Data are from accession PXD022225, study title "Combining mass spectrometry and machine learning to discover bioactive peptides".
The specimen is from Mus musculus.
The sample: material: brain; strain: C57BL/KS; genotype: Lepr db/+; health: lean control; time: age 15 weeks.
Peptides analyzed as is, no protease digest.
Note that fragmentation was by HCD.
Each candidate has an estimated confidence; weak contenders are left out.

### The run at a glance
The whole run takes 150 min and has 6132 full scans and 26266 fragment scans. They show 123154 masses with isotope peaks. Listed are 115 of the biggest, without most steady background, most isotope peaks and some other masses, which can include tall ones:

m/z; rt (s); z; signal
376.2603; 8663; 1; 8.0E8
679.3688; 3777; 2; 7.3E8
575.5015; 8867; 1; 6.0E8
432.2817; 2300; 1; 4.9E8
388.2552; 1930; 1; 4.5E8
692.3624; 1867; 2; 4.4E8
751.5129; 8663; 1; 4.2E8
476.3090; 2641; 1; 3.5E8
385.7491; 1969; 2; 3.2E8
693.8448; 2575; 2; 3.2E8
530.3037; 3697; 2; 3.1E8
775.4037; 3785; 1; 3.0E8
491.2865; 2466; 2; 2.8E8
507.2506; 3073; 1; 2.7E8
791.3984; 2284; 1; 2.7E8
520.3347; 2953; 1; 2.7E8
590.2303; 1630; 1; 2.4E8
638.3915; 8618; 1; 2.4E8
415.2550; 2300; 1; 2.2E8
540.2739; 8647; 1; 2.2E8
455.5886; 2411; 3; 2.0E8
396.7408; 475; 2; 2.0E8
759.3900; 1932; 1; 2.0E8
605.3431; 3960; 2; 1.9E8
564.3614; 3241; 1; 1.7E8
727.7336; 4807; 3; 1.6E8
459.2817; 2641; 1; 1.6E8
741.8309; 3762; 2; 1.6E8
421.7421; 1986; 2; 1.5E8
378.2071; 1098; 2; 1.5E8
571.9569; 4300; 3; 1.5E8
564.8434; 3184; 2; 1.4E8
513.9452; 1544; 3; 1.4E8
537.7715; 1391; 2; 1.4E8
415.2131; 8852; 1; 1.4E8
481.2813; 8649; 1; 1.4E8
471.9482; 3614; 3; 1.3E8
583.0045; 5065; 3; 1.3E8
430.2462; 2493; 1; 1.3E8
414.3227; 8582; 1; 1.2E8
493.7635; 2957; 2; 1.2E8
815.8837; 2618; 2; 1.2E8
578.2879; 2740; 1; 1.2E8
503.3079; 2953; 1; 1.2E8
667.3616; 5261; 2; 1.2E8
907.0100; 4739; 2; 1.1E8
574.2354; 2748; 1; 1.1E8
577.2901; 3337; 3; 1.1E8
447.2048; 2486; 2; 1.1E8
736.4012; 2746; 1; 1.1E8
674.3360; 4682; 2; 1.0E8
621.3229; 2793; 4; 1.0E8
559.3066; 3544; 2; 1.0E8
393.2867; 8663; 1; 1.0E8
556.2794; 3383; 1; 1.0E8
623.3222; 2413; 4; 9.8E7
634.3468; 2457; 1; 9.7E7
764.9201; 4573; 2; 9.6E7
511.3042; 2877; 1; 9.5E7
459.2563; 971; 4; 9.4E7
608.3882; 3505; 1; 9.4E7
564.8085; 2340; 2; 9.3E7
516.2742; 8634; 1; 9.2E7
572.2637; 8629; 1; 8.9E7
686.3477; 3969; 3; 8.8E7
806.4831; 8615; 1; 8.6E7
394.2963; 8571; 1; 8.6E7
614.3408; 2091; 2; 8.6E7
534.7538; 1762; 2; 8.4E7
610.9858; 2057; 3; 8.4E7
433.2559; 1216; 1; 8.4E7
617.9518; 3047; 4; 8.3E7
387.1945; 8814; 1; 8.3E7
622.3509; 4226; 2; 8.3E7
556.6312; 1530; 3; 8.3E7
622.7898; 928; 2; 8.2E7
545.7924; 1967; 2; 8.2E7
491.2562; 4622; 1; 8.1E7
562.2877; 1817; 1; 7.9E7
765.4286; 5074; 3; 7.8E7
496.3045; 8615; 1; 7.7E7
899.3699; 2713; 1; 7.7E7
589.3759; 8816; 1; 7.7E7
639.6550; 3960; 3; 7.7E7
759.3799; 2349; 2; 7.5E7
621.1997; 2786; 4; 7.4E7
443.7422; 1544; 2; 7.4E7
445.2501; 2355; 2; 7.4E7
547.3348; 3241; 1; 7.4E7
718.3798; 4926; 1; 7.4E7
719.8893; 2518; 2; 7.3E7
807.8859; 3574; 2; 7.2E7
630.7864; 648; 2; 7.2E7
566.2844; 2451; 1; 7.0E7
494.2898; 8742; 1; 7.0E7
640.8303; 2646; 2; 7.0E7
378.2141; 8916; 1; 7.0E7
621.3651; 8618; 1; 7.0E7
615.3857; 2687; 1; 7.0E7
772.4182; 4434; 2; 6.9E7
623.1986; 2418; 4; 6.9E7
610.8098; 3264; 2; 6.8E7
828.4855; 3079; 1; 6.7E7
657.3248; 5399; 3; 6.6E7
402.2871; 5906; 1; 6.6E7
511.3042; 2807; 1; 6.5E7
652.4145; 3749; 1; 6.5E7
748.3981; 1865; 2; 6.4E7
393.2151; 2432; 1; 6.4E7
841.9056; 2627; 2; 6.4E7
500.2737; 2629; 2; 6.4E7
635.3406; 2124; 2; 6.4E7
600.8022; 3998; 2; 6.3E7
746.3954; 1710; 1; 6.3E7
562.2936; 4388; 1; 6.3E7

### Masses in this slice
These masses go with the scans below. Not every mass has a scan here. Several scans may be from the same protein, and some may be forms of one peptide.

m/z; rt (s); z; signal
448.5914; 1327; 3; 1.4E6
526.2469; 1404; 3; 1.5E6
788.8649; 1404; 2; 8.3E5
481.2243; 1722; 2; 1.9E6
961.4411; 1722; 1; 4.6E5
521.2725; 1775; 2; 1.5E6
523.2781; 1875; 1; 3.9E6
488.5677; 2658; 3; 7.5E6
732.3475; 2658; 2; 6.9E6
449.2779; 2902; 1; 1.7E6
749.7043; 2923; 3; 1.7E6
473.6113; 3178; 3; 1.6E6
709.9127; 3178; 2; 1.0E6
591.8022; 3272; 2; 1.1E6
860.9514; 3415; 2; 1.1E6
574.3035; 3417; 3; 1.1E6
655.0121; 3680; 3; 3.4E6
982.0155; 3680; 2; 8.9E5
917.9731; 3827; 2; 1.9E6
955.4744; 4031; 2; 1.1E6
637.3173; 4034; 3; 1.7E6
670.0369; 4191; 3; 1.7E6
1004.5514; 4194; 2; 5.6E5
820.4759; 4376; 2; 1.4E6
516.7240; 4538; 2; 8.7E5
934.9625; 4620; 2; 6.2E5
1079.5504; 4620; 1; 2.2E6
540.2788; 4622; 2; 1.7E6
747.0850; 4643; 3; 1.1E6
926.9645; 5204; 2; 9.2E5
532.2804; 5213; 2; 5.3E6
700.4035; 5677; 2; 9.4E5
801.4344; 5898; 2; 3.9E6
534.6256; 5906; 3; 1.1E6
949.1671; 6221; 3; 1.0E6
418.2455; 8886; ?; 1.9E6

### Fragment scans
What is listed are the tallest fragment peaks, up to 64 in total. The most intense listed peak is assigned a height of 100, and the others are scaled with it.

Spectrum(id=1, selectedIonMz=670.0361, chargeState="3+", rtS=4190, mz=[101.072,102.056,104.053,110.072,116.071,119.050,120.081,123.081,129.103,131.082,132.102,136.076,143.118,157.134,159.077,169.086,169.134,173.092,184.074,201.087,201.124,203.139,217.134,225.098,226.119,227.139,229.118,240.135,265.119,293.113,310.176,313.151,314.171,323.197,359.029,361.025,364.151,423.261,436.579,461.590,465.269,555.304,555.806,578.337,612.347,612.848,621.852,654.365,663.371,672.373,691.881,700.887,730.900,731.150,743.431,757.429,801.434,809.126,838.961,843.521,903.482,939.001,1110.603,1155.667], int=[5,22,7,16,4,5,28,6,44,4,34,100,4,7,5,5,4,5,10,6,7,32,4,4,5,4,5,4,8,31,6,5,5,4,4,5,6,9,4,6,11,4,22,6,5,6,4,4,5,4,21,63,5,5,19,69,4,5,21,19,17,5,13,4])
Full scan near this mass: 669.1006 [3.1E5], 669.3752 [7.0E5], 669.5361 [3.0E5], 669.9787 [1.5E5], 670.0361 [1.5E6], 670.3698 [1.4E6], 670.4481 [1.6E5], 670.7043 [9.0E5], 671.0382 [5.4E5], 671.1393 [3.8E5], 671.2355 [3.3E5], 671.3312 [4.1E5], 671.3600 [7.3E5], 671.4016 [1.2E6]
Labelled peaks: imm E = 102.056, imm F = 120.081, int(AS-CO) = 131.082, y1+ = 132.102, imm Y = 136.076, int(AS) = 159.077, int(EA-CO) = 173.092, int(EA) = 201.087, y2+ = 203.139, int(YE-CO) = 265.119, int(YE) = 293.113, int(PSGA) = 313.151, y3-H2O+ = 314.171, int(YEA) = 364.151, b12++ = 578.337, b13-H2O++ = 612.848, b13++ = 621.852, b14-H2O++ = 663.371, b14++ = 672.373, b15-H2O++ = 691.881, b15++ = 700.887, b16++ = 757.429, b17++ = 838.961, b8+ = 843.521, b18++ = 903.482, b19++ = 939.001, b12+ = 1155.667
Peptide: KGLFRAAVPSGASTGIYEAL - 0.90
From: Gamma-enolase (Eno2, P17183) (or a close relative)

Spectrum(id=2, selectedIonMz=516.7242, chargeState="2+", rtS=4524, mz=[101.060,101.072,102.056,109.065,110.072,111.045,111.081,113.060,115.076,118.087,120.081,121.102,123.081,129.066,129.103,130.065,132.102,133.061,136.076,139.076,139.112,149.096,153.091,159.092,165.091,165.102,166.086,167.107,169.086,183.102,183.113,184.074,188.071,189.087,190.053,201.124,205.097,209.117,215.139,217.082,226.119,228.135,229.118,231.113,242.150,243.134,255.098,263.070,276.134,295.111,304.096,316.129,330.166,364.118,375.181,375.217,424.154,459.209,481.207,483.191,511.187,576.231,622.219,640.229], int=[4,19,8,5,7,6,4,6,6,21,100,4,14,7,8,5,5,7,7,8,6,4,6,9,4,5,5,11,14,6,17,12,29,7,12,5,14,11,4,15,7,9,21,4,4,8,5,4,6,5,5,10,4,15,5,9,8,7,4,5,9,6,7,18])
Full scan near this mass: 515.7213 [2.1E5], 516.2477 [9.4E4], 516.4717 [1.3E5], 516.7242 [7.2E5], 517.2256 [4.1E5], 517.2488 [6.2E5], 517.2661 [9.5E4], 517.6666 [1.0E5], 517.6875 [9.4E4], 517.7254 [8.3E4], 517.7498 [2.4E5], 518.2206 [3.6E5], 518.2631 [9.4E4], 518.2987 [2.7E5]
Labelled peaks: imm Q = 101.072, imm E = 102.056, y1+ = 118.087, imm F = 120.081, a2+ = 189.087, b2+ = 217.082, y2-H2O+ = 228.135, y2-NH3+ = 229.118, b3+ = 364.118, int(M(+15.99)FE) = 424.154, a4+ = 483.191, b4+ = 511.187, b5-CH4SO+ = 576.231, b5-H2O+ = 622.219, b5+ = 640.229
Peptide: TDM(+15.99)FEFQV - 0.99
From: RIKEN cDNA D430041D05 gene (D430041D05Rik, A0A2R8VKG2)

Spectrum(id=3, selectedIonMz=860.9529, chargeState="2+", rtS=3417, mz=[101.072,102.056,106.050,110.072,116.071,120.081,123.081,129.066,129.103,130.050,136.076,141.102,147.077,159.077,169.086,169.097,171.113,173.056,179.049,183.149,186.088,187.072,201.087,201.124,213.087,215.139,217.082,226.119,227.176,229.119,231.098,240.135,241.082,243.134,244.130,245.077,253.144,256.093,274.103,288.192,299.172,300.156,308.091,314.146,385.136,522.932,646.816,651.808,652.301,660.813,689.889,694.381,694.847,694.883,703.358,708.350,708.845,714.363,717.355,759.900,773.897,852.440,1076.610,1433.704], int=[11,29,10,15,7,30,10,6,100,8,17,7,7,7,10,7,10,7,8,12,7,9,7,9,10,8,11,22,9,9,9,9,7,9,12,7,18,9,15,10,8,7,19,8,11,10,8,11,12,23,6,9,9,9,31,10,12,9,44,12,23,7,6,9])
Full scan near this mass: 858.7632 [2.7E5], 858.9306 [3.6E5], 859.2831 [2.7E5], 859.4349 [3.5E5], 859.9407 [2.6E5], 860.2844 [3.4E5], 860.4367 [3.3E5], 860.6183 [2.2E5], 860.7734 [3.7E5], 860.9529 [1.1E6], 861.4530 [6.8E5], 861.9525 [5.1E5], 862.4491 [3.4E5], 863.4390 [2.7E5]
Labelled peaks: imm E = 102.056, imm F = 120.081, b2+ = 173.056, b3-H2O+ = 256.093, b3+ = 274.103, y3+ = 288.192, int(NAI) = 299.172, int(GANA) = 314.146, b4-H2O+ = 385.136, b13-H2O++ = 651.808, b13-NH3++ = 652.301, b13++ = 660.813, b14-H2O++ = 708.350, b14-NH3++ = 708.845, b14++ = 717.355, b15++ = 773.897, prec-NH3++ = 852.440, y11+ = 1076.610, b14+ = 1433.704
Peptide: DGTENKSKFGANAILGV - 0.90
From: Gamma-enolase (Eno2, P17183) (or a close relative)

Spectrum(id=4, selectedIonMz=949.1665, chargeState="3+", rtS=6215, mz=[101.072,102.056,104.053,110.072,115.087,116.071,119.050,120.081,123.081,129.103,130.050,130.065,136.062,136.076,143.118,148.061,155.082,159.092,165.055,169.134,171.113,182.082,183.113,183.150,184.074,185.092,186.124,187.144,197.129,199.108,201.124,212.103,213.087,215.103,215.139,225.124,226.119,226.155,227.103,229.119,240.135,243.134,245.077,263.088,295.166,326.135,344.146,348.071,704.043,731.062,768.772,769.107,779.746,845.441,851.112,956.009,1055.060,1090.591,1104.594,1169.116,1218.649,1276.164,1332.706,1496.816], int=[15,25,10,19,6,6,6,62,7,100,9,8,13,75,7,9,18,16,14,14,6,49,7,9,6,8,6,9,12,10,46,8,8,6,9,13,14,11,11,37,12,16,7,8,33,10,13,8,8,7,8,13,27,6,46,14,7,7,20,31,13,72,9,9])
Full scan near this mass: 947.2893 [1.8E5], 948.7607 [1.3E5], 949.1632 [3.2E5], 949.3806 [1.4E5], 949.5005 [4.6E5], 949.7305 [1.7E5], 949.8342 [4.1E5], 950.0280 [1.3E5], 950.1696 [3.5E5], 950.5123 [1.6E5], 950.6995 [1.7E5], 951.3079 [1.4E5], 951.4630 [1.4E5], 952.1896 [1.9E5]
Labelled peaks: a1+ = 102.056, b1+ = 130.050, imm Y = 136.076, imm W = 159.092, y1+ = 182.082, a2+ = 215.139, b2-H2O+ = 225.124, b2+ = 243.134, y2+ = 295.166, int(EVD-H2O) = 326.135, int(EVD) = 344.146, b16++ = 956.009, b18++ = 1055.060, b19++ = 1104.594, b20++ = 1169.116, b21++ = 1218.649, b22++ = 1276.164, b23++ = 1332.706, b12+ = 1496.816
Peptide: (+42.01)-SIEKIWAREILDSRGNPTVEVDLY - 0.90
From: Gamma-enolase (Eno2, P17183)

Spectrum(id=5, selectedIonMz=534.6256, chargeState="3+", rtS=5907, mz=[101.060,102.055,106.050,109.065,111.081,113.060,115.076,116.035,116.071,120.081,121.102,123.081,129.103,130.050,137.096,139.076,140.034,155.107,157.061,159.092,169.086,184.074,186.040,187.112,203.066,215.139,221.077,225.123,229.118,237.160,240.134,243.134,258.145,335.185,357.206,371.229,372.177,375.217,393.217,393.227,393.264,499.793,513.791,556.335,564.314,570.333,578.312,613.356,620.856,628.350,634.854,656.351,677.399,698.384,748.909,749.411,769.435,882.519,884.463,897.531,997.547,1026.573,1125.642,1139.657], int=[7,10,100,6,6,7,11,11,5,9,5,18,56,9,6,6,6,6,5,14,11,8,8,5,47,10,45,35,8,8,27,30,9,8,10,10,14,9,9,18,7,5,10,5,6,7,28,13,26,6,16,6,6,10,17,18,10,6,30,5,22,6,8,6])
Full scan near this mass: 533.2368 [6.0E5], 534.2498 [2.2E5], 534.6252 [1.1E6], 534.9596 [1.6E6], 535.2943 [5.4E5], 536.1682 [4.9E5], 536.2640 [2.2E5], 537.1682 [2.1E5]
Labelled peaks: a1+ = 102.055, y1+ = 106.050, b1+ = 130.050, imm W = 159.092, y2-H2O+ = 203.066, a2+ = 215.139, y2+ = 221.077, b2-H2O+ = 225.123, int(LD) = 229.118, int(EK-H2O) = 240.134, b2+ = 243.134, int(EK) = 258.145, int(IEK) = 371.229, b3+ = 372.177, b8++ = 513.791, b9++ = 578.312, b5+ = 613.356, b10++ = 634.854, b12++ = 748.909, b12++ isotope = 749.411, b8+ = 1026.573
Peptide: (+42.01)-SIEKIWAREILDS - 0.99
From: Gamma-enolase (Eno2, P17183)

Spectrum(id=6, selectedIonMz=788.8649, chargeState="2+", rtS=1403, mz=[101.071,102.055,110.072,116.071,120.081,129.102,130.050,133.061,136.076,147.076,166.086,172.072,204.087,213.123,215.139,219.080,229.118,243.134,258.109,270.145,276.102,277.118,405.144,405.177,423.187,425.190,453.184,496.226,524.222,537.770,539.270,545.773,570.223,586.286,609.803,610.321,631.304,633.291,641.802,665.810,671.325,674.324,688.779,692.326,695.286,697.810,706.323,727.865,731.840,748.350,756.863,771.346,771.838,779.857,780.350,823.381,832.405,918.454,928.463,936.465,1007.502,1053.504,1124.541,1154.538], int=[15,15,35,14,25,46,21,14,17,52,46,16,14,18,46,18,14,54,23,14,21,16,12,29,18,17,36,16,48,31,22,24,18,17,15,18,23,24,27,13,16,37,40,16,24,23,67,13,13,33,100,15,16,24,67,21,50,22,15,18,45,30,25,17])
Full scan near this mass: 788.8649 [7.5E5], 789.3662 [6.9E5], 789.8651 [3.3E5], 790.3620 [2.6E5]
Labelled peaks: imm Q = 101.071, imm E = 102.055, imm H = 110.072, imm F = 120.081, y1+ = 166.086, b2+ = 172.072, int(AM(+15.99)) = 219.080, int(QE) = 258.109, int(M(+15.99)Q) = 276.102, y2-H2O+ = 277.118, int(M(+15.99)QE) = 405.144, y3-H2O+ = 405.177, y3+ = 423.187, a5+ = 425.190, b5+ = 453.184, a6+ = 496.226, b6+ = 524.222, y4+ = 570.223, y11++ = 631.304, b13-NH3++ = 633.291, b13++ = 641.802, y12-H2O++ = 665.810, b8+ = 695.286, b14-NH3++ = 697.810, b14++ = 706.323, y14++ = 731.840, prec-CH4SO++ = 756.863, prec-H2O++ = 779.857, prec-NH3++ = 780.350, b9+ = 823.381, b10-H2O+ = 918.454, b10+ = 936.465, b11+ = 1007.502, y9+ = 1053.504, y10+ = 1124.541, b12+ = 1154.538
Peptide: NGGSHAGNKLAM(+15.99)QEF - 0.99
From: Gamma-enolase (Eno2, P17183) (or a close relative)

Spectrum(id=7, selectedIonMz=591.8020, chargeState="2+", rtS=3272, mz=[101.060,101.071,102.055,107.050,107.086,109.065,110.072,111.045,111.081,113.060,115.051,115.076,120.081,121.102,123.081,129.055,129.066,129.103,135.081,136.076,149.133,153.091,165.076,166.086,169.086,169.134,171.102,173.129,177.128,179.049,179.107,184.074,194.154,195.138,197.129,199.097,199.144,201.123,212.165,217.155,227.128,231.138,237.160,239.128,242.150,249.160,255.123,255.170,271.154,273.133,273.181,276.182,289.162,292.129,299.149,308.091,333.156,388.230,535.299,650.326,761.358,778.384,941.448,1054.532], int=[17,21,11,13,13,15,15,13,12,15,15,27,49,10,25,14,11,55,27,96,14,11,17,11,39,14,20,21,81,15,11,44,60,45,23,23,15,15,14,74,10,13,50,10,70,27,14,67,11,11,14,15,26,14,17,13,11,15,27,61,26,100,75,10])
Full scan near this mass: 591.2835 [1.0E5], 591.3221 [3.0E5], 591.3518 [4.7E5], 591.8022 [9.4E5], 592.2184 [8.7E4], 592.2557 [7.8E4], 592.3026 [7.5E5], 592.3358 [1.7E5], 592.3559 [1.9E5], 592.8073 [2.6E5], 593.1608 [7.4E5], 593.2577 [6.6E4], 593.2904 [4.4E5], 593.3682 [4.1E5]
Labelled peaks: a2+ = 101.071, y1-H2O+ = 115.051, imm F = 120.081, b2+ = 129.066, imm Y = 136.076, b3+ = 242.150, y2+ = 289.162, y3+ = 388.230, y4+ = 535.299, y5+ = 650.326, y6-NH3+ = 761.358, y6+ = 778.384, y7+ = 941.448, y8+ = 1054.532
Peptide: GALYQDFVRN - 0.99
From: Gamma-enolase (Eno2, P17183)

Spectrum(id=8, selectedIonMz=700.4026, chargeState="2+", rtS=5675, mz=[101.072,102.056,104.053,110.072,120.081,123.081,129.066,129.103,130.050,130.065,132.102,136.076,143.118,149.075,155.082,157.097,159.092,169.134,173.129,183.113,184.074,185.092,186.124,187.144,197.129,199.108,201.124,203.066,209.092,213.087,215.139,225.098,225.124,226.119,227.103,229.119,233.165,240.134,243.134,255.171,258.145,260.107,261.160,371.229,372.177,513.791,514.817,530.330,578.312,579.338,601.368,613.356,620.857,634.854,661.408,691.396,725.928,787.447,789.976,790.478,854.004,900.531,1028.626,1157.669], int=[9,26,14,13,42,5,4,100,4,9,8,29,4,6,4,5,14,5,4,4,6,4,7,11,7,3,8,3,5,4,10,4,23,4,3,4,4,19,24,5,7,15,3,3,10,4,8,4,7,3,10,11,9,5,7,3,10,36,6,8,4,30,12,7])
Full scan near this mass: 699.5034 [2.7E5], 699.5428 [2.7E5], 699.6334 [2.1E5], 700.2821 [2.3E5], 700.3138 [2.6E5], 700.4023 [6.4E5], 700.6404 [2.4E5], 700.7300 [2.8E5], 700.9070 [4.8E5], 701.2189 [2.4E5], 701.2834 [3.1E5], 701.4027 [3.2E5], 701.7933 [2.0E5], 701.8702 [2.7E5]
Against scan 5, the neutral mass is about 202.06 Da lighter. Recurring here: that scan's b1+, b2+, b3+, b5+, b8++, b9++ and b10++.
Labelled peaks: a1+ = 102.056, b1+ = 130.050, y1+ = 132.102, imm W = 159.092, a2+ = 215.139, b2-H2O+ = 225.124, b2+ = 243.134, int(IEK) = 371.229, b3+ = 372.177, b8++ = 513.791, y8++ = 514.817, y4+ = 530.330, b9++ = 578.312, y9++ = 579.338, y5+ = 601.368, b5+ = 613.356, b10++ = 634.854, prec-H2O++ = 691.396, y6+ = 787.447, y7+ = 900.531, y8+ = 1028.626, y9+ = 1157.669
Peptide: (+42.01)-SIEKIWAREIL - 0.99
From: Gamma-enolase (Eno2, P17183)

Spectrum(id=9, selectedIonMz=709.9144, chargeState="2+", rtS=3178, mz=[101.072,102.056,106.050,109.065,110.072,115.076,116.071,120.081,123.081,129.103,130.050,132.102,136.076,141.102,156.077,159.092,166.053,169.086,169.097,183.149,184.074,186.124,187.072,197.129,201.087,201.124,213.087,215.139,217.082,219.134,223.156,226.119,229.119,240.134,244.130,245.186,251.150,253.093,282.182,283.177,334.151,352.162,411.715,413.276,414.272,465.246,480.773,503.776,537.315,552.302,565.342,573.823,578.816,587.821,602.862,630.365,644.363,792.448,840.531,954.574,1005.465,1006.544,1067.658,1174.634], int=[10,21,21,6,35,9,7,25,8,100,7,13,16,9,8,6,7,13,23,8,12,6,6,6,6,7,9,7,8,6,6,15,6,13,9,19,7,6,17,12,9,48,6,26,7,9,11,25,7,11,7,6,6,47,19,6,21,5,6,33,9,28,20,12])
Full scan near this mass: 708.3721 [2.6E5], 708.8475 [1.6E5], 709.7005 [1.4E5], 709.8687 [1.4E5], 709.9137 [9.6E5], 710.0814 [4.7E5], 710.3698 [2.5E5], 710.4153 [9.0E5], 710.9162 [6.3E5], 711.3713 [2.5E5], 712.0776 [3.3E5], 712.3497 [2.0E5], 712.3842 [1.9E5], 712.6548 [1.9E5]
Labelled peaks: imm H = 110.072, y1+ = 132.102, int(AP-CO) = 141.102, int(AP) = 169.097, int(HI-CO) = 223.156, int(APA) = 240.134, y2+ = 245.186, int(HI) = 251.150, int(DH) = 253.093, int(IAP) = 282.182, b3-H2O+ = 334.151, b3+ = 352.162, b7++ = 411.715, y4+ = 413.276, b4+ = 465.246, b9++ = 503.776, b10++ = 552.302, b11-H2O++ = 578.816, b11++ = 587.821, y11++ = 602.862, b12++ = 644.363, y8+ = 840.531, y9+ = 954.574, b9+ = 1006.544, y10+ = 1067.658, b11+ = 1174.634
Peptide: VDHINSRIAPALI - 0.99
From: Gamma-enolase (Eno2, P17183)

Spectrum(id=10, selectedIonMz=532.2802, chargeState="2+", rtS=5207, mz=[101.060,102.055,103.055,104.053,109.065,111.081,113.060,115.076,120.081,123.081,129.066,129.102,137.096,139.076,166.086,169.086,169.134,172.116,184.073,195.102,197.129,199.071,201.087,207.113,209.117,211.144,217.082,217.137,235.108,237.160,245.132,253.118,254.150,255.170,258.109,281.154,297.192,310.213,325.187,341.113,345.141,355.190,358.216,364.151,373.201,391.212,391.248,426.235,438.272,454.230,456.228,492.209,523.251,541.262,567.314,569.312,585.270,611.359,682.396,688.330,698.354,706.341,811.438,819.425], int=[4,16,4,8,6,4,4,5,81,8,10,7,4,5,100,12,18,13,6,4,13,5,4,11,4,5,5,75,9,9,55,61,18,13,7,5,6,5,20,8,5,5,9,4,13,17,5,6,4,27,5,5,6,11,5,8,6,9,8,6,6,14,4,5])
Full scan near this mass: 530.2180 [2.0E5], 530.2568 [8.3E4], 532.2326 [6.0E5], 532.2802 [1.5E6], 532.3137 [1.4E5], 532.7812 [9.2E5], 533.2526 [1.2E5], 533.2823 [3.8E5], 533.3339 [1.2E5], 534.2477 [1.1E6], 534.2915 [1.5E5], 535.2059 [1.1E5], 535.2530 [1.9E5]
Labelled peaks: imm E = 102.055, imm M = 104.053, imm F = 120.081, int(GA) = 129.066, y1+ = 166.086, int(PV-CO) = 169.134, int(PV) = 197.129, int(ES-H2O) = 199.071, int(AE) = 201.087, int(LP) = 211.144, int(ES) = 217.082, a2+ = 217.137, y2-H2O+ = 235.108, b2+ = 245.132, y2+ = 253.118, int(PVG) = 254.150, int(GAE) = 258.109, int(LPV) = 310.213, int(PVGA) = 325.187, int(GAES) = 345.141, b3+ = 358.216, y3-H2O+ = 364.151, int(PVGAE) = 454.230, y5-H2O+ = 492.209, int(PVGAES) = 541.262, b6+ = 611.359, b7+ = 682.396, y7-H2O+ = 688.330, y7+ = 706.341, b8+ = 811.438, y8+ = 819.425
Peptide: MILPVGAESF - 0.99
From: Gamma-enolase (Eno2, P17183)

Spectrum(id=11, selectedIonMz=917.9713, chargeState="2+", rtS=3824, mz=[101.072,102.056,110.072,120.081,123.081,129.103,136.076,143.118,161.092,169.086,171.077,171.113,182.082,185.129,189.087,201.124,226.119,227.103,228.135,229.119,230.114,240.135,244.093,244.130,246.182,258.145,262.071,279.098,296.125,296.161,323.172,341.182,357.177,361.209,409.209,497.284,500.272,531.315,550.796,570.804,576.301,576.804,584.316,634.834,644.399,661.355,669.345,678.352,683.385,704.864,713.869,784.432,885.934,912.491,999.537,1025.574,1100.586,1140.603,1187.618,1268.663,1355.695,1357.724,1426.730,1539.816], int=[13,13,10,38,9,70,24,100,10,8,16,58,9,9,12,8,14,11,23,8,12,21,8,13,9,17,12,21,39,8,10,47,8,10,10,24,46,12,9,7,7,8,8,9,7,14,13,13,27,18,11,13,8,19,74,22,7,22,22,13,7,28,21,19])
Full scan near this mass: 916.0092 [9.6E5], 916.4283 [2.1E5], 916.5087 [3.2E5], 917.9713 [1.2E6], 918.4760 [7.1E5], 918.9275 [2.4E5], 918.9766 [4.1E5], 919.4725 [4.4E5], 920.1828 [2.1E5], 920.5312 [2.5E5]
Labelled peaks: imm Q = 101.072, imm Y = 136.076, y1+ = 182.082, y2-NH3+ = 279.098, y2+ = 296.125, int(GPVS) = 341.182, int(QLD) = 357.177, y3+ = 409.209, b5+ = 497.284, b11++ = 570.804, b6+ = 584.316, b12++ = 634.834, b13-H2O++ = 669.345, b13++ = 678.352, b7+ = 683.385, b14-H2O++ = 704.864, b14++ = 713.869, b8+ = 784.432, b9+ = 912.491, b10+ = 1025.574, b11+ = 1140.603, b12+ = 1268.663, b13+ = 1355.695, b14+ = 1426.730, b15+ = 1539.816
Peptide: SRGPVSVTQLDQSALNY - 0.99
From: RIKEN cDNA D430041D05 gene (D430041D05Rik, A0A2R8VKG2)

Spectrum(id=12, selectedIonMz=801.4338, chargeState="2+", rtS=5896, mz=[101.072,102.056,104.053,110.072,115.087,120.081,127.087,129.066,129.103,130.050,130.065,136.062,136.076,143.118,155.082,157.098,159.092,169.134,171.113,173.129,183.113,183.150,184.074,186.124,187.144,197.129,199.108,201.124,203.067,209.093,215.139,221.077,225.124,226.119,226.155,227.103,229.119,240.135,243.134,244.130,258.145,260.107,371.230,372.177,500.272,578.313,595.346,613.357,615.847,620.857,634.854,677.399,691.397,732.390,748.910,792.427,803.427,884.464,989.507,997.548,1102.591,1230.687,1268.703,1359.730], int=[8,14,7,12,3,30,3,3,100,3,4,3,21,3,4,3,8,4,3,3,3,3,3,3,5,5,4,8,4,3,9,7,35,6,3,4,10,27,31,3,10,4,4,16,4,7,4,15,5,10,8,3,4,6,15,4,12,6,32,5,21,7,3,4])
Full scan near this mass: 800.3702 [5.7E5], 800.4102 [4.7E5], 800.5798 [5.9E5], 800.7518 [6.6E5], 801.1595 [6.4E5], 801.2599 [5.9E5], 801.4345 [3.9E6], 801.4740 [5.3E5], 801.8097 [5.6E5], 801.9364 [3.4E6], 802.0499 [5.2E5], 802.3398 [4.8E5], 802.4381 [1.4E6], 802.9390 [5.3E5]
Same neutral mass as scan 5, at another charge and at about the same time. Shared peaks include that scan's b1+, b2+, b3+, b5+, b9++, b10++, b12++ and y2+.
Labelled peaks: a1+ = 102.056, b1+ = 130.050, imm W = 159.092, int(LD-CO) = 201.124, y2-H2O+ = 203.067, a2+ = 215.139, y2+ = 221.077, b2-H2O+ = 225.124, int(LD) = 229.119, int(EK-H2O) = 240.135, b2+ = 243.134, int(EK) = 258.145, int(IEK) = 371.230, b3+ = 372.177, b4+ = 500.272, b9++ = 578.313, b5-H2O+ = 595.346, b5+ = 613.357, y10++ = 615.847, b10++ = 634.854, b11++ = 691.397, y6+ = 732.390, b12++ = 748.910, prec-H2O++ = 792.427, y7+ = 803.427, y8+ = 989.507, y9+ = 1102.591, y10+ = 1230.687, b10+ = 1268.703, y11+ = 1359.730
Peptide: (+42.01)-SIEKIWAREILDS - 0.99
From: Gamma-enolase (Eno2, P17183)

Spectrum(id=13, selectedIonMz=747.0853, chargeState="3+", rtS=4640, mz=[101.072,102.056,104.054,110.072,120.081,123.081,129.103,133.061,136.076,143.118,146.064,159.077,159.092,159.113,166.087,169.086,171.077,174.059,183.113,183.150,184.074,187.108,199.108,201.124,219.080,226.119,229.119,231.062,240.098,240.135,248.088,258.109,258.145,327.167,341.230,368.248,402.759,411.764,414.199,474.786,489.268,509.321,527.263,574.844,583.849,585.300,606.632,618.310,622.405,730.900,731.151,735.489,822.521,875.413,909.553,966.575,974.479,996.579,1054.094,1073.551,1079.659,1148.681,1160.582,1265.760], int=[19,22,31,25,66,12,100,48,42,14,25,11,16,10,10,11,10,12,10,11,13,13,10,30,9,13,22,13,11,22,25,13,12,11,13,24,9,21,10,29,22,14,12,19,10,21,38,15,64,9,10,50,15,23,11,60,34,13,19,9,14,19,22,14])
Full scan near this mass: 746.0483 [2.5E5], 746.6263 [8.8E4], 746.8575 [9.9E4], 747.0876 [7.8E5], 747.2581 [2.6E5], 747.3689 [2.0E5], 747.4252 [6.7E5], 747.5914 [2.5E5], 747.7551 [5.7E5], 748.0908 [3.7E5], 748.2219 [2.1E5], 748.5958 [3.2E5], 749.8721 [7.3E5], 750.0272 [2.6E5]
Labelled peaks: imm Q = 101.072, imm E = 102.056, y1+ = 133.061, int(SV-CO) = 159.113, int(IS-H2O) = 183.113, int(SV) = 187.108, int(IS) = 201.124, int(VE) = 229.119, y2-NH3+ = 231.062, int(EQ-H2O) = 240.098, int(APA) = 240.135, y2+ = 248.088, int(EQ) = 258.109, int(EK) = 258.145, b3+ = 341.230, b7++ = 368.248, b8-H2O++ = 402.759, b8++ = 411.764, b10-H2O++ = 474.786, y4+ = 489.268, b5+ = 509.321, b12-H2O++ = 574.844, b12++ = 583.849, y5+ = 618.310, b6+ = 622.405, b7+ = 735.489, b8+ = 822.521, y7+ = 875.413, b9+ = 909.553, b10+ = 966.575, y8+ = 974.479, b19++ = 996.579, b20++ = 1054.094, y9+ = 1073.551, b11+ = 1079.659, b12-H2O+ = 1148.681, y10+ = 1160.582, b13+ = 1265.760
Peptide: RIAPALISSGISVVEQEKLDN - 0.99
From: Gamma-enolase (Eno2, P17183)

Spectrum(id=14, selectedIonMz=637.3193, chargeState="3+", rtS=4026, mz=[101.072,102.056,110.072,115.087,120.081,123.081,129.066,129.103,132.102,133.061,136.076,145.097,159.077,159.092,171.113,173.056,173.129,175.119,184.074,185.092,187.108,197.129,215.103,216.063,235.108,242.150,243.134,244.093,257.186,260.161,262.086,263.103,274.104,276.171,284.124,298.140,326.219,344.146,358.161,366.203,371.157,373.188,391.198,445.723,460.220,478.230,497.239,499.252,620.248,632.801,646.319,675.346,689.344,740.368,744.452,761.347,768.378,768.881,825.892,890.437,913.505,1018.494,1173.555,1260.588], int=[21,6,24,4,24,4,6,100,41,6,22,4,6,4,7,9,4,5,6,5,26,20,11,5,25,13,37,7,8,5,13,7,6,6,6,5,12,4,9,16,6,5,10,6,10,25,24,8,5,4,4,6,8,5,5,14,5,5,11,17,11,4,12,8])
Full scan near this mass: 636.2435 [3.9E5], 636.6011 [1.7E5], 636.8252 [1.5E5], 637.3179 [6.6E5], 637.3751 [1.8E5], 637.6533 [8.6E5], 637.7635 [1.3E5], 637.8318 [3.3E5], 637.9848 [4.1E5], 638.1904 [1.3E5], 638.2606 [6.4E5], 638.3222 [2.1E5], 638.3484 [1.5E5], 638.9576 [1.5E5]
Labelled peaks: imm Q = 101.072, imm F = 120.081, y1+ = 132.102, imm Y = 136.076, a2+ = 235.108, y2-H2O+ = 242.150, y2-NH3+ = 243.134, y2+ = 260.161, b2+ = 263.103, int(TGD) = 274.104, int(PAD) = 284.124, y3-NH3+ = 358.161, int(SPAD) = 371.157, b3-H2O+ = 373.188, b3+ = 391.198, b4-H2O+ = 460.220, b4+ = 478.230, b11++ = 632.801, b6+ = 646.319, b12++ = 689.344, b7+ = 761.347, b14++ = 768.378, b14++ isotope = 768.881, b15++ = 825.892
Peptide: DFKSPADPSRYITGDQL - 0.99
From: Gamma-enolase (Eno2, P17183)

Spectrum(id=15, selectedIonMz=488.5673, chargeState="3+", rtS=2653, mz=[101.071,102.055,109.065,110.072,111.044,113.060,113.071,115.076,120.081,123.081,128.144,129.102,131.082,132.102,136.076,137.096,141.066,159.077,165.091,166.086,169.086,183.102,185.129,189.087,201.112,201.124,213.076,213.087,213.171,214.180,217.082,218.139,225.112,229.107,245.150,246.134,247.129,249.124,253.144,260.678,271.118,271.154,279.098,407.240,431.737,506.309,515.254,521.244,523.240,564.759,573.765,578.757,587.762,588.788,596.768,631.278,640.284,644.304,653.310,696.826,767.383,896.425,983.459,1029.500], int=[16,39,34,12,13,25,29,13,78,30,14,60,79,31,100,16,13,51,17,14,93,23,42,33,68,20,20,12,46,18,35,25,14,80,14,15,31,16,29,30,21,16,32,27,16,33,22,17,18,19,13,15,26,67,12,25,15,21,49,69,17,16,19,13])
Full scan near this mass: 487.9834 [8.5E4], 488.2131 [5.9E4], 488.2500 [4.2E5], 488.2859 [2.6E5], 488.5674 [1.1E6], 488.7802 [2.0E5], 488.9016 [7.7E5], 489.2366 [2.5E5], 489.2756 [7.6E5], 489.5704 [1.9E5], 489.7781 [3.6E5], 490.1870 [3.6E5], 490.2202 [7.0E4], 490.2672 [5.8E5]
Labelled peaks: imm E = 102.055, imm F = 120.081, a2+ = 131.082, y1+ = 132.102, imm Y = 136.076, b2-H2O+ = 141.066, b2+ = 159.077, y2+ = 247.129, y8++ = 515.254, y9++ = 588.788, y10-H2O++ = 644.304, y10++ = 653.310, y11++ = 696.826, y8+ = 1029.500
Peptide: ASEFYRDGKYDL - 0.99
From: Gamma-enolase (Eno2, P17183)

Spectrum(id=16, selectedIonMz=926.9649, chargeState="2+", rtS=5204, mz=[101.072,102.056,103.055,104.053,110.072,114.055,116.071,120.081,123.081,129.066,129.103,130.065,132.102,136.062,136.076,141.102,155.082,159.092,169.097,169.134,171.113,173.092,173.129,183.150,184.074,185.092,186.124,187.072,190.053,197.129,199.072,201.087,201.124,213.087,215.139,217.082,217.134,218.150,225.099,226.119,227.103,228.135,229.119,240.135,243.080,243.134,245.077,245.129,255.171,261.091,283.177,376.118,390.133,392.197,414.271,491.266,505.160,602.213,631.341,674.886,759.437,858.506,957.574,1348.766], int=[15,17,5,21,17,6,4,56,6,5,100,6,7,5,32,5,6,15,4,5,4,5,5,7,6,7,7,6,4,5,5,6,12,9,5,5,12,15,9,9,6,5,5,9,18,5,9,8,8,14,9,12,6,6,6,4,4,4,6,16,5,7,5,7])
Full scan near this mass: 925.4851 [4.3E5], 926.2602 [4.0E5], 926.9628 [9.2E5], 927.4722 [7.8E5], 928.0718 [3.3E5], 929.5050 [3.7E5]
Labelled peaks: imm Q = 101.072, a1+ = 102.056, imm M = 104.053, imm F = 120.081, y2-NH3+ = 201.124, y2+ = 218.150, b2-H2O+ = 243.080, b2+ = 261.091, int(MED) = 376.118, b3+ = 390.133, int(PFF) = 392.197, int(PFFV) = 491.266, b4+ = 505.160, b5+ = 602.213, y6+ = 631.341, y12++ = 674.886, y7+ = 759.437, y8+ = 858.506, y9+ = 957.574, y12+ = 1348.766
Peptide: (+42.01)-SMEDPFFVVKGEVQKA - 0.99
From: Syntaxin-6 (Stx6, Q9JKK1)

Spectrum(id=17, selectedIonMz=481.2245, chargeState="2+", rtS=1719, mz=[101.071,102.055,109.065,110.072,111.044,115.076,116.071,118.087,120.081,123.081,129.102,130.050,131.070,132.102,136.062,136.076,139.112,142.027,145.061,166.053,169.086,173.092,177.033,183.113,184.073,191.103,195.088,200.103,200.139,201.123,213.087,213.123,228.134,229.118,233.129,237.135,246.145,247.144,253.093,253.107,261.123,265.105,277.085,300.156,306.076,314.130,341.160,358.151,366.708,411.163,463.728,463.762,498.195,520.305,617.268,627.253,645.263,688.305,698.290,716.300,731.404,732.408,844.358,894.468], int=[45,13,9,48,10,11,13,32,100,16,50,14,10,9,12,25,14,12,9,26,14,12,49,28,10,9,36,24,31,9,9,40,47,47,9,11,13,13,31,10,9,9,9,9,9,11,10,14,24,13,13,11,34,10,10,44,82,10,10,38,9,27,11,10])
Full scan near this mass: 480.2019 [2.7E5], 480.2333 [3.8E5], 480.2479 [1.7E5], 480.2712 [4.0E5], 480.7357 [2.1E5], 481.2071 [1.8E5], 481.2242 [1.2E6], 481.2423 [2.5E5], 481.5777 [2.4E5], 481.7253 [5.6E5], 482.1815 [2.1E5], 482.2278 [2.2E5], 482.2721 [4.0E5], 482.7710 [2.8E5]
Labelled peaks: imm Q = 101.071, imm H = 110.072, y1+ = 118.087, imm F = 120.081, y2-H2O+ = 228.134, y2-NH3+ = 229.118, y2+ = 246.145, b2+ = 253.093, y3-NH3+ = 300.156, b6-H2O++ = 314.130, b4+ = 411.163, b5+ = 498.195, a6+ = 617.268, b6-H2O+ = 627.253, b6+ = 645.263, a7+ = 688.305, b7-H2O+ = 698.290, b7+ = 716.300, b8+ = 844.358
Peptide: HDSASFAQV - 0.99
From: RIKEN cDNA D430041D05 gene (D430041D05Rik, A0A2R8VKG2)

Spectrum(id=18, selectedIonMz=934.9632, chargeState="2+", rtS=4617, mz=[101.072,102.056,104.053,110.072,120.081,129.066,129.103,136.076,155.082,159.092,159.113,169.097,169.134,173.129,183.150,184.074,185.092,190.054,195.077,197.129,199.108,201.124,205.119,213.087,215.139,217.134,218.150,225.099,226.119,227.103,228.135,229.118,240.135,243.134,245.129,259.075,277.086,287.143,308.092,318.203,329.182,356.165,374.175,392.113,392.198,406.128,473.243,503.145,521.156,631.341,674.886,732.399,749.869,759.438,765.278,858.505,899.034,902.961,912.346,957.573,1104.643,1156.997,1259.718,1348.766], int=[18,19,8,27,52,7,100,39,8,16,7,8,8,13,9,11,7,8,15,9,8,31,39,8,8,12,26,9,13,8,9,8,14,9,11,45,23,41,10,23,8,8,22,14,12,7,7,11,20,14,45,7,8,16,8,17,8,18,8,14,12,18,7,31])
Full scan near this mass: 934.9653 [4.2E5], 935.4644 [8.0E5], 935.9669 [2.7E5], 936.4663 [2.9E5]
Relative to scan 16, this peptide measures about 16.00 Da heavier. Recurring here: scan 16's y2+, y6+, y7+, y8+, y9+, y12+ and y12++. Shifted by that mass: that scan's b2+ to 277.086, b3+ to 406.128, b4+ to 521.156.
Labelled peaks: imm Q = 101.072, a1+ = 102.056, imm M = 104.053, imm F = 120.081, y2-NH3+ = 201.124, b2-CH4SO+ = 213.087, y2+ = 218.150, b2-H2O+ = 259.075, b2+ = 277.086, y3-NH3+ = 329.182, int(M(+15.99)ED) = 392.113, int(PFF) = 392.198, b3+ = 406.128, b4-H2O+ = 503.145, b4+ = 521.156, y6+ = 631.341, y12++ = 674.886, y13++ = 732.399, y7+ = 759.438, b6+ = 765.278, y8+ = 858.505, prec-CH4SO++ = 902.961, b7+ = 912.346, y9+ = 957.573, y10+ = 1104.643, y12+ = 1348.766
Peptide: (+42.01)-SM(+15.99)EDPFFVVKGEVQKA - 0.99
From: Syntaxin-6 (Stx6, Q9JKK1)

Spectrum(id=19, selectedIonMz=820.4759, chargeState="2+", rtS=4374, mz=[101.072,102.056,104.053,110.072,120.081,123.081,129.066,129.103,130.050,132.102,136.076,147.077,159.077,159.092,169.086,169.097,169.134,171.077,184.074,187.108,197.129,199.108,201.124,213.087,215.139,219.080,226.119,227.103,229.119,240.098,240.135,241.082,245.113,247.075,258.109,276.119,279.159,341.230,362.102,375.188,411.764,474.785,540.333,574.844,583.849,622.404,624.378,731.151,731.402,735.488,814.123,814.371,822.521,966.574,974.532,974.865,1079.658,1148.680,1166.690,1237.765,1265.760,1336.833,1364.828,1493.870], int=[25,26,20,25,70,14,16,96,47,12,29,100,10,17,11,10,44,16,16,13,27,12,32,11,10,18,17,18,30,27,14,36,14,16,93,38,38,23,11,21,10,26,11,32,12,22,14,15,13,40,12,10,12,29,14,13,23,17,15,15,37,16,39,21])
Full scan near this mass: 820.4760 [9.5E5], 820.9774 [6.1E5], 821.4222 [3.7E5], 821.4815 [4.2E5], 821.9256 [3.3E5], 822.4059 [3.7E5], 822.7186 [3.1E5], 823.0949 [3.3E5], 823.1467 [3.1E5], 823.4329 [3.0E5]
Compared with scan 13, this peptide measures about 599.30 Da lighter. Shared peaks include scan 13's b6+, b7+, b8+, b8++, b10+, b11+, b12++ and b13+. Moved by the same mass: scan 13's y7+ to 276.119 (y2+ here), y8+ to 375.188 (y3+ here).
Labelled peaks: imm Q = 101.072, imm E = 102.056, y1-H2O+ = 129.066, y1-NH3+ = 130.050, y1+ = 147.077, int(AP) = 169.097, int(SV) = 187.108, int(IS) = 201.124, int(VE) = 229.119, int(APA) = 240.135, y2-H2O+ = 258.109, y2+ = 276.119, b3+ = 341.230, y3+ = 375.188, b8++ = 411.764, b10-H2O++ = 474.785, b11++ = 540.333, b12-H2O++ = 574.844, b12++ = 583.849, b6+ = 622.404, b13-H2O++ = 624.378, b7+ = 735.488, b8+ = 822.521, b10+ = 966.574, b11+ = 1079.658, b12-H2O+ = 1148.680, b12+ = 1166.690, a13+ = 1237.765, b13+ = 1265.760, a14+ = 1336.833, b14+ = 1364.828, b15+ = 1493.870
Peptide: RIAPALISSGISVVEQ - 0.99
From: Gamma-enolase (Eno2, P17183)

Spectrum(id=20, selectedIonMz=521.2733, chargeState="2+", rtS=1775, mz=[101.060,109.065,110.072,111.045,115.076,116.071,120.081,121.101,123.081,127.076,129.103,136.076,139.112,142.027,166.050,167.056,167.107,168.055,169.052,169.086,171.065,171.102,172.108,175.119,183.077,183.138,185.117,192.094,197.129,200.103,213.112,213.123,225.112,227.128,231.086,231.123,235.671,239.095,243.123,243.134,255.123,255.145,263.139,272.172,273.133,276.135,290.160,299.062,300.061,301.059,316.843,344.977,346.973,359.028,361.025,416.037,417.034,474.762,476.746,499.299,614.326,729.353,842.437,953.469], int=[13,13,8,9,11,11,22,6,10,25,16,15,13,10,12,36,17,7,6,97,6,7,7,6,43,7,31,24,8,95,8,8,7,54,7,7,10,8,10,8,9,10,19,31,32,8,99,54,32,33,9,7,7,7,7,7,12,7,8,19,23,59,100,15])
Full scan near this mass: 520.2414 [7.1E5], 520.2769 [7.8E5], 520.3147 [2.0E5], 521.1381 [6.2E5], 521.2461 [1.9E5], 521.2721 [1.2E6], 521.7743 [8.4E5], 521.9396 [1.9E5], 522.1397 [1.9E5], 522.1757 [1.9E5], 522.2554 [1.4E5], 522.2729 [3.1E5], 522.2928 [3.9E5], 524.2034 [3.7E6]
Labelled peaks: a2+ = 172.108, y1+ = 175.119, b2-NH3+ = 183.077, b2+ = 200.103, y2-NH3+ = 255.145, y2+ = 272.172, y8-H2O++ = 476.746, y4+ = 499.299, y5+ = 614.326, y6+ = 729.353, y7+ = 842.437, y8-NH3+ = 953.469
Peptide: AQIDDNIPR - 0.99
From: Dihydropyrimidinase-related protein 2 (Dpysl2, O08553)

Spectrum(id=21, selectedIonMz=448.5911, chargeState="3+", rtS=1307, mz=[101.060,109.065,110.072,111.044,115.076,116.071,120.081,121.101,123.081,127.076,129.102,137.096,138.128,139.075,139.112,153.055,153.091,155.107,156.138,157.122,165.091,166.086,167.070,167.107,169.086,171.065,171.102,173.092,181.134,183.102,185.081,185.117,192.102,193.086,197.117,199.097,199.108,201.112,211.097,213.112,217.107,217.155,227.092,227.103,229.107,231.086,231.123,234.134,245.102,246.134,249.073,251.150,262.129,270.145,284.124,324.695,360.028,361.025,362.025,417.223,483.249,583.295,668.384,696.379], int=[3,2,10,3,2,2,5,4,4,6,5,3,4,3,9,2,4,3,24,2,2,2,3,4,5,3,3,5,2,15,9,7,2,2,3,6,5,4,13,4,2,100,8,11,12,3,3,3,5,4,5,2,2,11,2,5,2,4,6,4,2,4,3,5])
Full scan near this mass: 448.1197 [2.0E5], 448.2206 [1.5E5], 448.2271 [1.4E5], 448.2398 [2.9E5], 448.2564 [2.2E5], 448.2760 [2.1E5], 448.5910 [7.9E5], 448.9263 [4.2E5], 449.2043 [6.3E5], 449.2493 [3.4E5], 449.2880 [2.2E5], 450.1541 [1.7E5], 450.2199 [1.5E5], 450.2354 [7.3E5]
Labelled peaks: imm H = 110.072, y2+ = 173.092, y3+ = 270.145, y6++ = 324.695, b8++ = 417.223, b6+ = 583.295, a7+ = 668.384, b7+ = 696.379
Peptide: RPNSGAIHLKPPG - 0.90
From: PHD finger protein 24 (Phf24, Q80TL4)

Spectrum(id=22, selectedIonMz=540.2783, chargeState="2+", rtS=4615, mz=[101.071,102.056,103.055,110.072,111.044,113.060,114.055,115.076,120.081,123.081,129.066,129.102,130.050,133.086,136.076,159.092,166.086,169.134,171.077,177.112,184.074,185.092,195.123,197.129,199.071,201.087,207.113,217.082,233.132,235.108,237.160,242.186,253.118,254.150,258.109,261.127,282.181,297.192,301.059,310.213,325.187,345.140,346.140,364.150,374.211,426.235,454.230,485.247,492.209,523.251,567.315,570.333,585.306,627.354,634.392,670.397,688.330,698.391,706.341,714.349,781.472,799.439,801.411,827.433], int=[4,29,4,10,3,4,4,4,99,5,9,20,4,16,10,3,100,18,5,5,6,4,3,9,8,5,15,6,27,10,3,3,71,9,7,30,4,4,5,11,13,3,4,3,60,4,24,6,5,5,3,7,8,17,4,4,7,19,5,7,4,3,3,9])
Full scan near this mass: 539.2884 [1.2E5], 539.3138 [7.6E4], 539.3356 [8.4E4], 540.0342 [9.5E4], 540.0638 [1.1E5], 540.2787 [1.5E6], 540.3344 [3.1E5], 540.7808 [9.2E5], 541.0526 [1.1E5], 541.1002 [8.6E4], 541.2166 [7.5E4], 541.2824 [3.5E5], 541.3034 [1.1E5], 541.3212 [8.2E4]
Relative to scan 10, this peptide measures about 16.00 Da heavier. Recurring here: scan 10's y1+, y2+ and y7+. Shifted by that mass: scan 10's b2+ to 261.127, b3+ to 374.211, b6+ to 627.354, b7+ to 698.391, b8+ to 827.433.
Labelled peaks: int(GA-CO) = 101.071, imm E = 102.056, imm F = 120.081, int(GA) = 129.066, y1+ = 166.086, b2-CH4SO+ = 197.129, int(ES-H2O) = 199.071, int(AE) = 201.087, int(ES) = 217.082, a2+ = 233.132, y2-H2O+ = 235.108, y2+ = 253.118, int(PVG) = 254.150, int(GAE) = 258.109, b2+ = 261.127, b3-CH4SO+ = 310.213, int(PVGA) = 325.187, int(GAES) = 345.140, y3-H2O+ = 364.150, b3+ = 374.211, int(PVGAE) = 454.230, y5-H2O+ = 492.209, b5+ = 570.333, b6+ = 627.354, b7-CH4SO+ = 634.392, a7+ = 670.397, y7-H2O+ = 688.330, b7+ = 698.391, y7+ = 706.341, a8+ = 799.439, y8-H2O+ = 801.411, b8+ = 827.433
Peptide: M(+15.99)ILPVGAESF - 0.99
From: Gamma-enolase (Eno2, P17183)

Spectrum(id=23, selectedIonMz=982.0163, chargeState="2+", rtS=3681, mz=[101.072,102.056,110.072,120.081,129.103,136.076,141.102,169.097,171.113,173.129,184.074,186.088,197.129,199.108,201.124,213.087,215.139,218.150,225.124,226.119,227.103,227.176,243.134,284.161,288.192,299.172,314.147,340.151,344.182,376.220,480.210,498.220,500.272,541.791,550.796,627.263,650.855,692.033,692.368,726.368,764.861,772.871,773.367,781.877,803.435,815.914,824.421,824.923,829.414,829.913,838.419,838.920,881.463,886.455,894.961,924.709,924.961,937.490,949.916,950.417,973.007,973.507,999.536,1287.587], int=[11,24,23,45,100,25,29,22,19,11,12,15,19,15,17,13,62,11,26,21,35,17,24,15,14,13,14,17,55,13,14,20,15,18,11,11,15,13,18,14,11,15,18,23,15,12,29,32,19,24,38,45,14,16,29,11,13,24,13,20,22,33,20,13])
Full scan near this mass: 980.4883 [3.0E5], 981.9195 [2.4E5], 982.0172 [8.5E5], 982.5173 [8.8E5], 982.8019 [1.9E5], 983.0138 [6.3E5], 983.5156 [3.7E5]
Relative to scan 3, the neutral mass is about 242.13 Da heavier. The peaks in common include scan 3's y3+. Moved by the same mass, divided by the ion's charge: scan 3's b13++ to 781.877 (b15++ here), b14++ to 838.419 (b16++ here), b15++ to 894.961 (b17++ here).
Labelled peaks: a1+ = 102.056, imm F = 120.081, a2+ = 215.139, b2-H2O+ = 225.124, b2+ = 243.134, y3+ = 288.192, int(NAI) = 299.172, int(GANA) = 314.147, b3-H2O+ = 340.151, b5-H2O+ = 498.220, b6-H2O+ = 627.263, b15-H2O++ = 772.871, b15-NH3++ = 773.367, b15++ = 781.877, y16++ = 803.435, b16-H2O++ = 829.414, b16-NH3++ = 829.913, b16++ = 838.419, b16++ isotope = 838.920, b17-NH3++ = 886.455, b17++ = 894.961, prec-H2O++ = 973.007, prec-NH3++ = 973.507
Peptide: ELDGTENKSKFGANAILGV - 0.90
From: Gamma-enolase (Eno2, P17183) (or a close relative)

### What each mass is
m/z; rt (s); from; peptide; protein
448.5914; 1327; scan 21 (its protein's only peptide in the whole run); RPNSGAIHLKPPG; Phf24 (rests on one peptide)
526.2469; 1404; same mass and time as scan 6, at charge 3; NGGSHAGNKLAM(+15.99)QEF; Eno2 (or a close relative)
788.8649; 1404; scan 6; NGGSHAGNKLAM(+15.99)QEF; Eno2 (or a close relative)
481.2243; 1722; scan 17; HDSASFAQV; RIKEN cDNA D430041D05 gene (A0A2R8VKG2)
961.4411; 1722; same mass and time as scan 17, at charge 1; HDSASFAQV; RIKEN cDNA D430041D05 gene (A0A2R8VKG2)
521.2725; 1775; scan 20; AQIDDNIPR; Dpysl2
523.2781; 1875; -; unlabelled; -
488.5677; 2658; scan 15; ASEFYRDGKYDL; Eno2
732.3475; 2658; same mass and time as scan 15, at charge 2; ASEFYRDGKYDL; Eno2
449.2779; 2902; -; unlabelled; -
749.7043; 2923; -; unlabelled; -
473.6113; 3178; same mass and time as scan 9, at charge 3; VDHINSRIAPALI; Eno2
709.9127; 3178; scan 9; VDHINSRIAPALI; Eno2
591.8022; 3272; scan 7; GALYQDFVRN; Eno2
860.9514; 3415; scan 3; DGTENKSKFGANAILGV; Eno2 (or a close relative)
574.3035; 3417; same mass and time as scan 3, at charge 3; DGTENKSKFGANAILGV; Eno2 (or a close relative)
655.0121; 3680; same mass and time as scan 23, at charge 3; ELDGTENKSKFGANAILGV; Eno2 (or a close relative)
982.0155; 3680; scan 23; ELDGTENKSKFGANAILGV; Eno2 (or a close relative)
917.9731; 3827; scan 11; SRGPVSVTQLDQSALNY; RIKEN cDNA D430041D05 gene (A0A2R8VKG2)
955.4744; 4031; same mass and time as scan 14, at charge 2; DFKSPADPSRYITGDQL; Eno2
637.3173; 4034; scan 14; DFKSPADPSRYITGDQL; Eno2
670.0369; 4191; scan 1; KGLFRAAVPSGASTGIYEAL; Eno2 (or a close relative)
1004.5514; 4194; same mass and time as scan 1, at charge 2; KGLFRAAVPSGASTGIYEAL; Eno2 (or a close relative)
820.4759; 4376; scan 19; RIAPALISSGISVVEQ; Eno2
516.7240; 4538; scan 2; TDM(+15.99)FEFQV; RIKEN cDNA D430041D05 gene (A0A2R8VKG2)
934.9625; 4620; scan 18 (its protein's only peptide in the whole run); (+42.01)-SM(+15.99)EDPFFVVKGEVQKA; Stx6 (rests on one peptide)
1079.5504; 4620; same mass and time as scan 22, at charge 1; M(+15.99)ILPVGAESF; Eno2
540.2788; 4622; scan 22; M(+15.99)ILPVGAESF; Eno2
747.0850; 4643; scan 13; RIAPALISSGISVVEQEKLDN; Eno2
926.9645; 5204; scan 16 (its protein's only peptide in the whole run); (+42.01)-SMEDPFFVVKGEVQKA; Stx6 (rests on one peptide)
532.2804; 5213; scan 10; MILPVGAESF; Eno2
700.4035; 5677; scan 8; (+42.01)-SIEKIWAREIL; Eno2
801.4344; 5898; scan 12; (+42.01)-SIEKIWAREILDS; Eno2
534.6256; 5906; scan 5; (+42.01)-SIEKIWAREILDS; Eno2
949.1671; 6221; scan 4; (+42.01)-SIEKIWAREILDSRGNPTVEVDLY; Eno2
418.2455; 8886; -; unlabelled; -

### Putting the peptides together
- Scans 1, 3, 4, 5, 6, 7, 8, 9, 10, 12, 13, 14, 15, 19, 22 and 23: 14 peptides of Gamma-enolase (Eno2, P17183). These scans cover residues 2-25, 28-47, 66-92, 96-114, 154-178 and 248-286 of its 434 residues. 4 of the peptides could also come from a close relative.
- Scans 2, 11 and 17: 3 peptides of RIKEN cDNA D430041D05 gene (D430041D05Rik, A0A2R8VKG2). These scans cover residues 1929-1954 and 2092-2099 of its 2099 residues.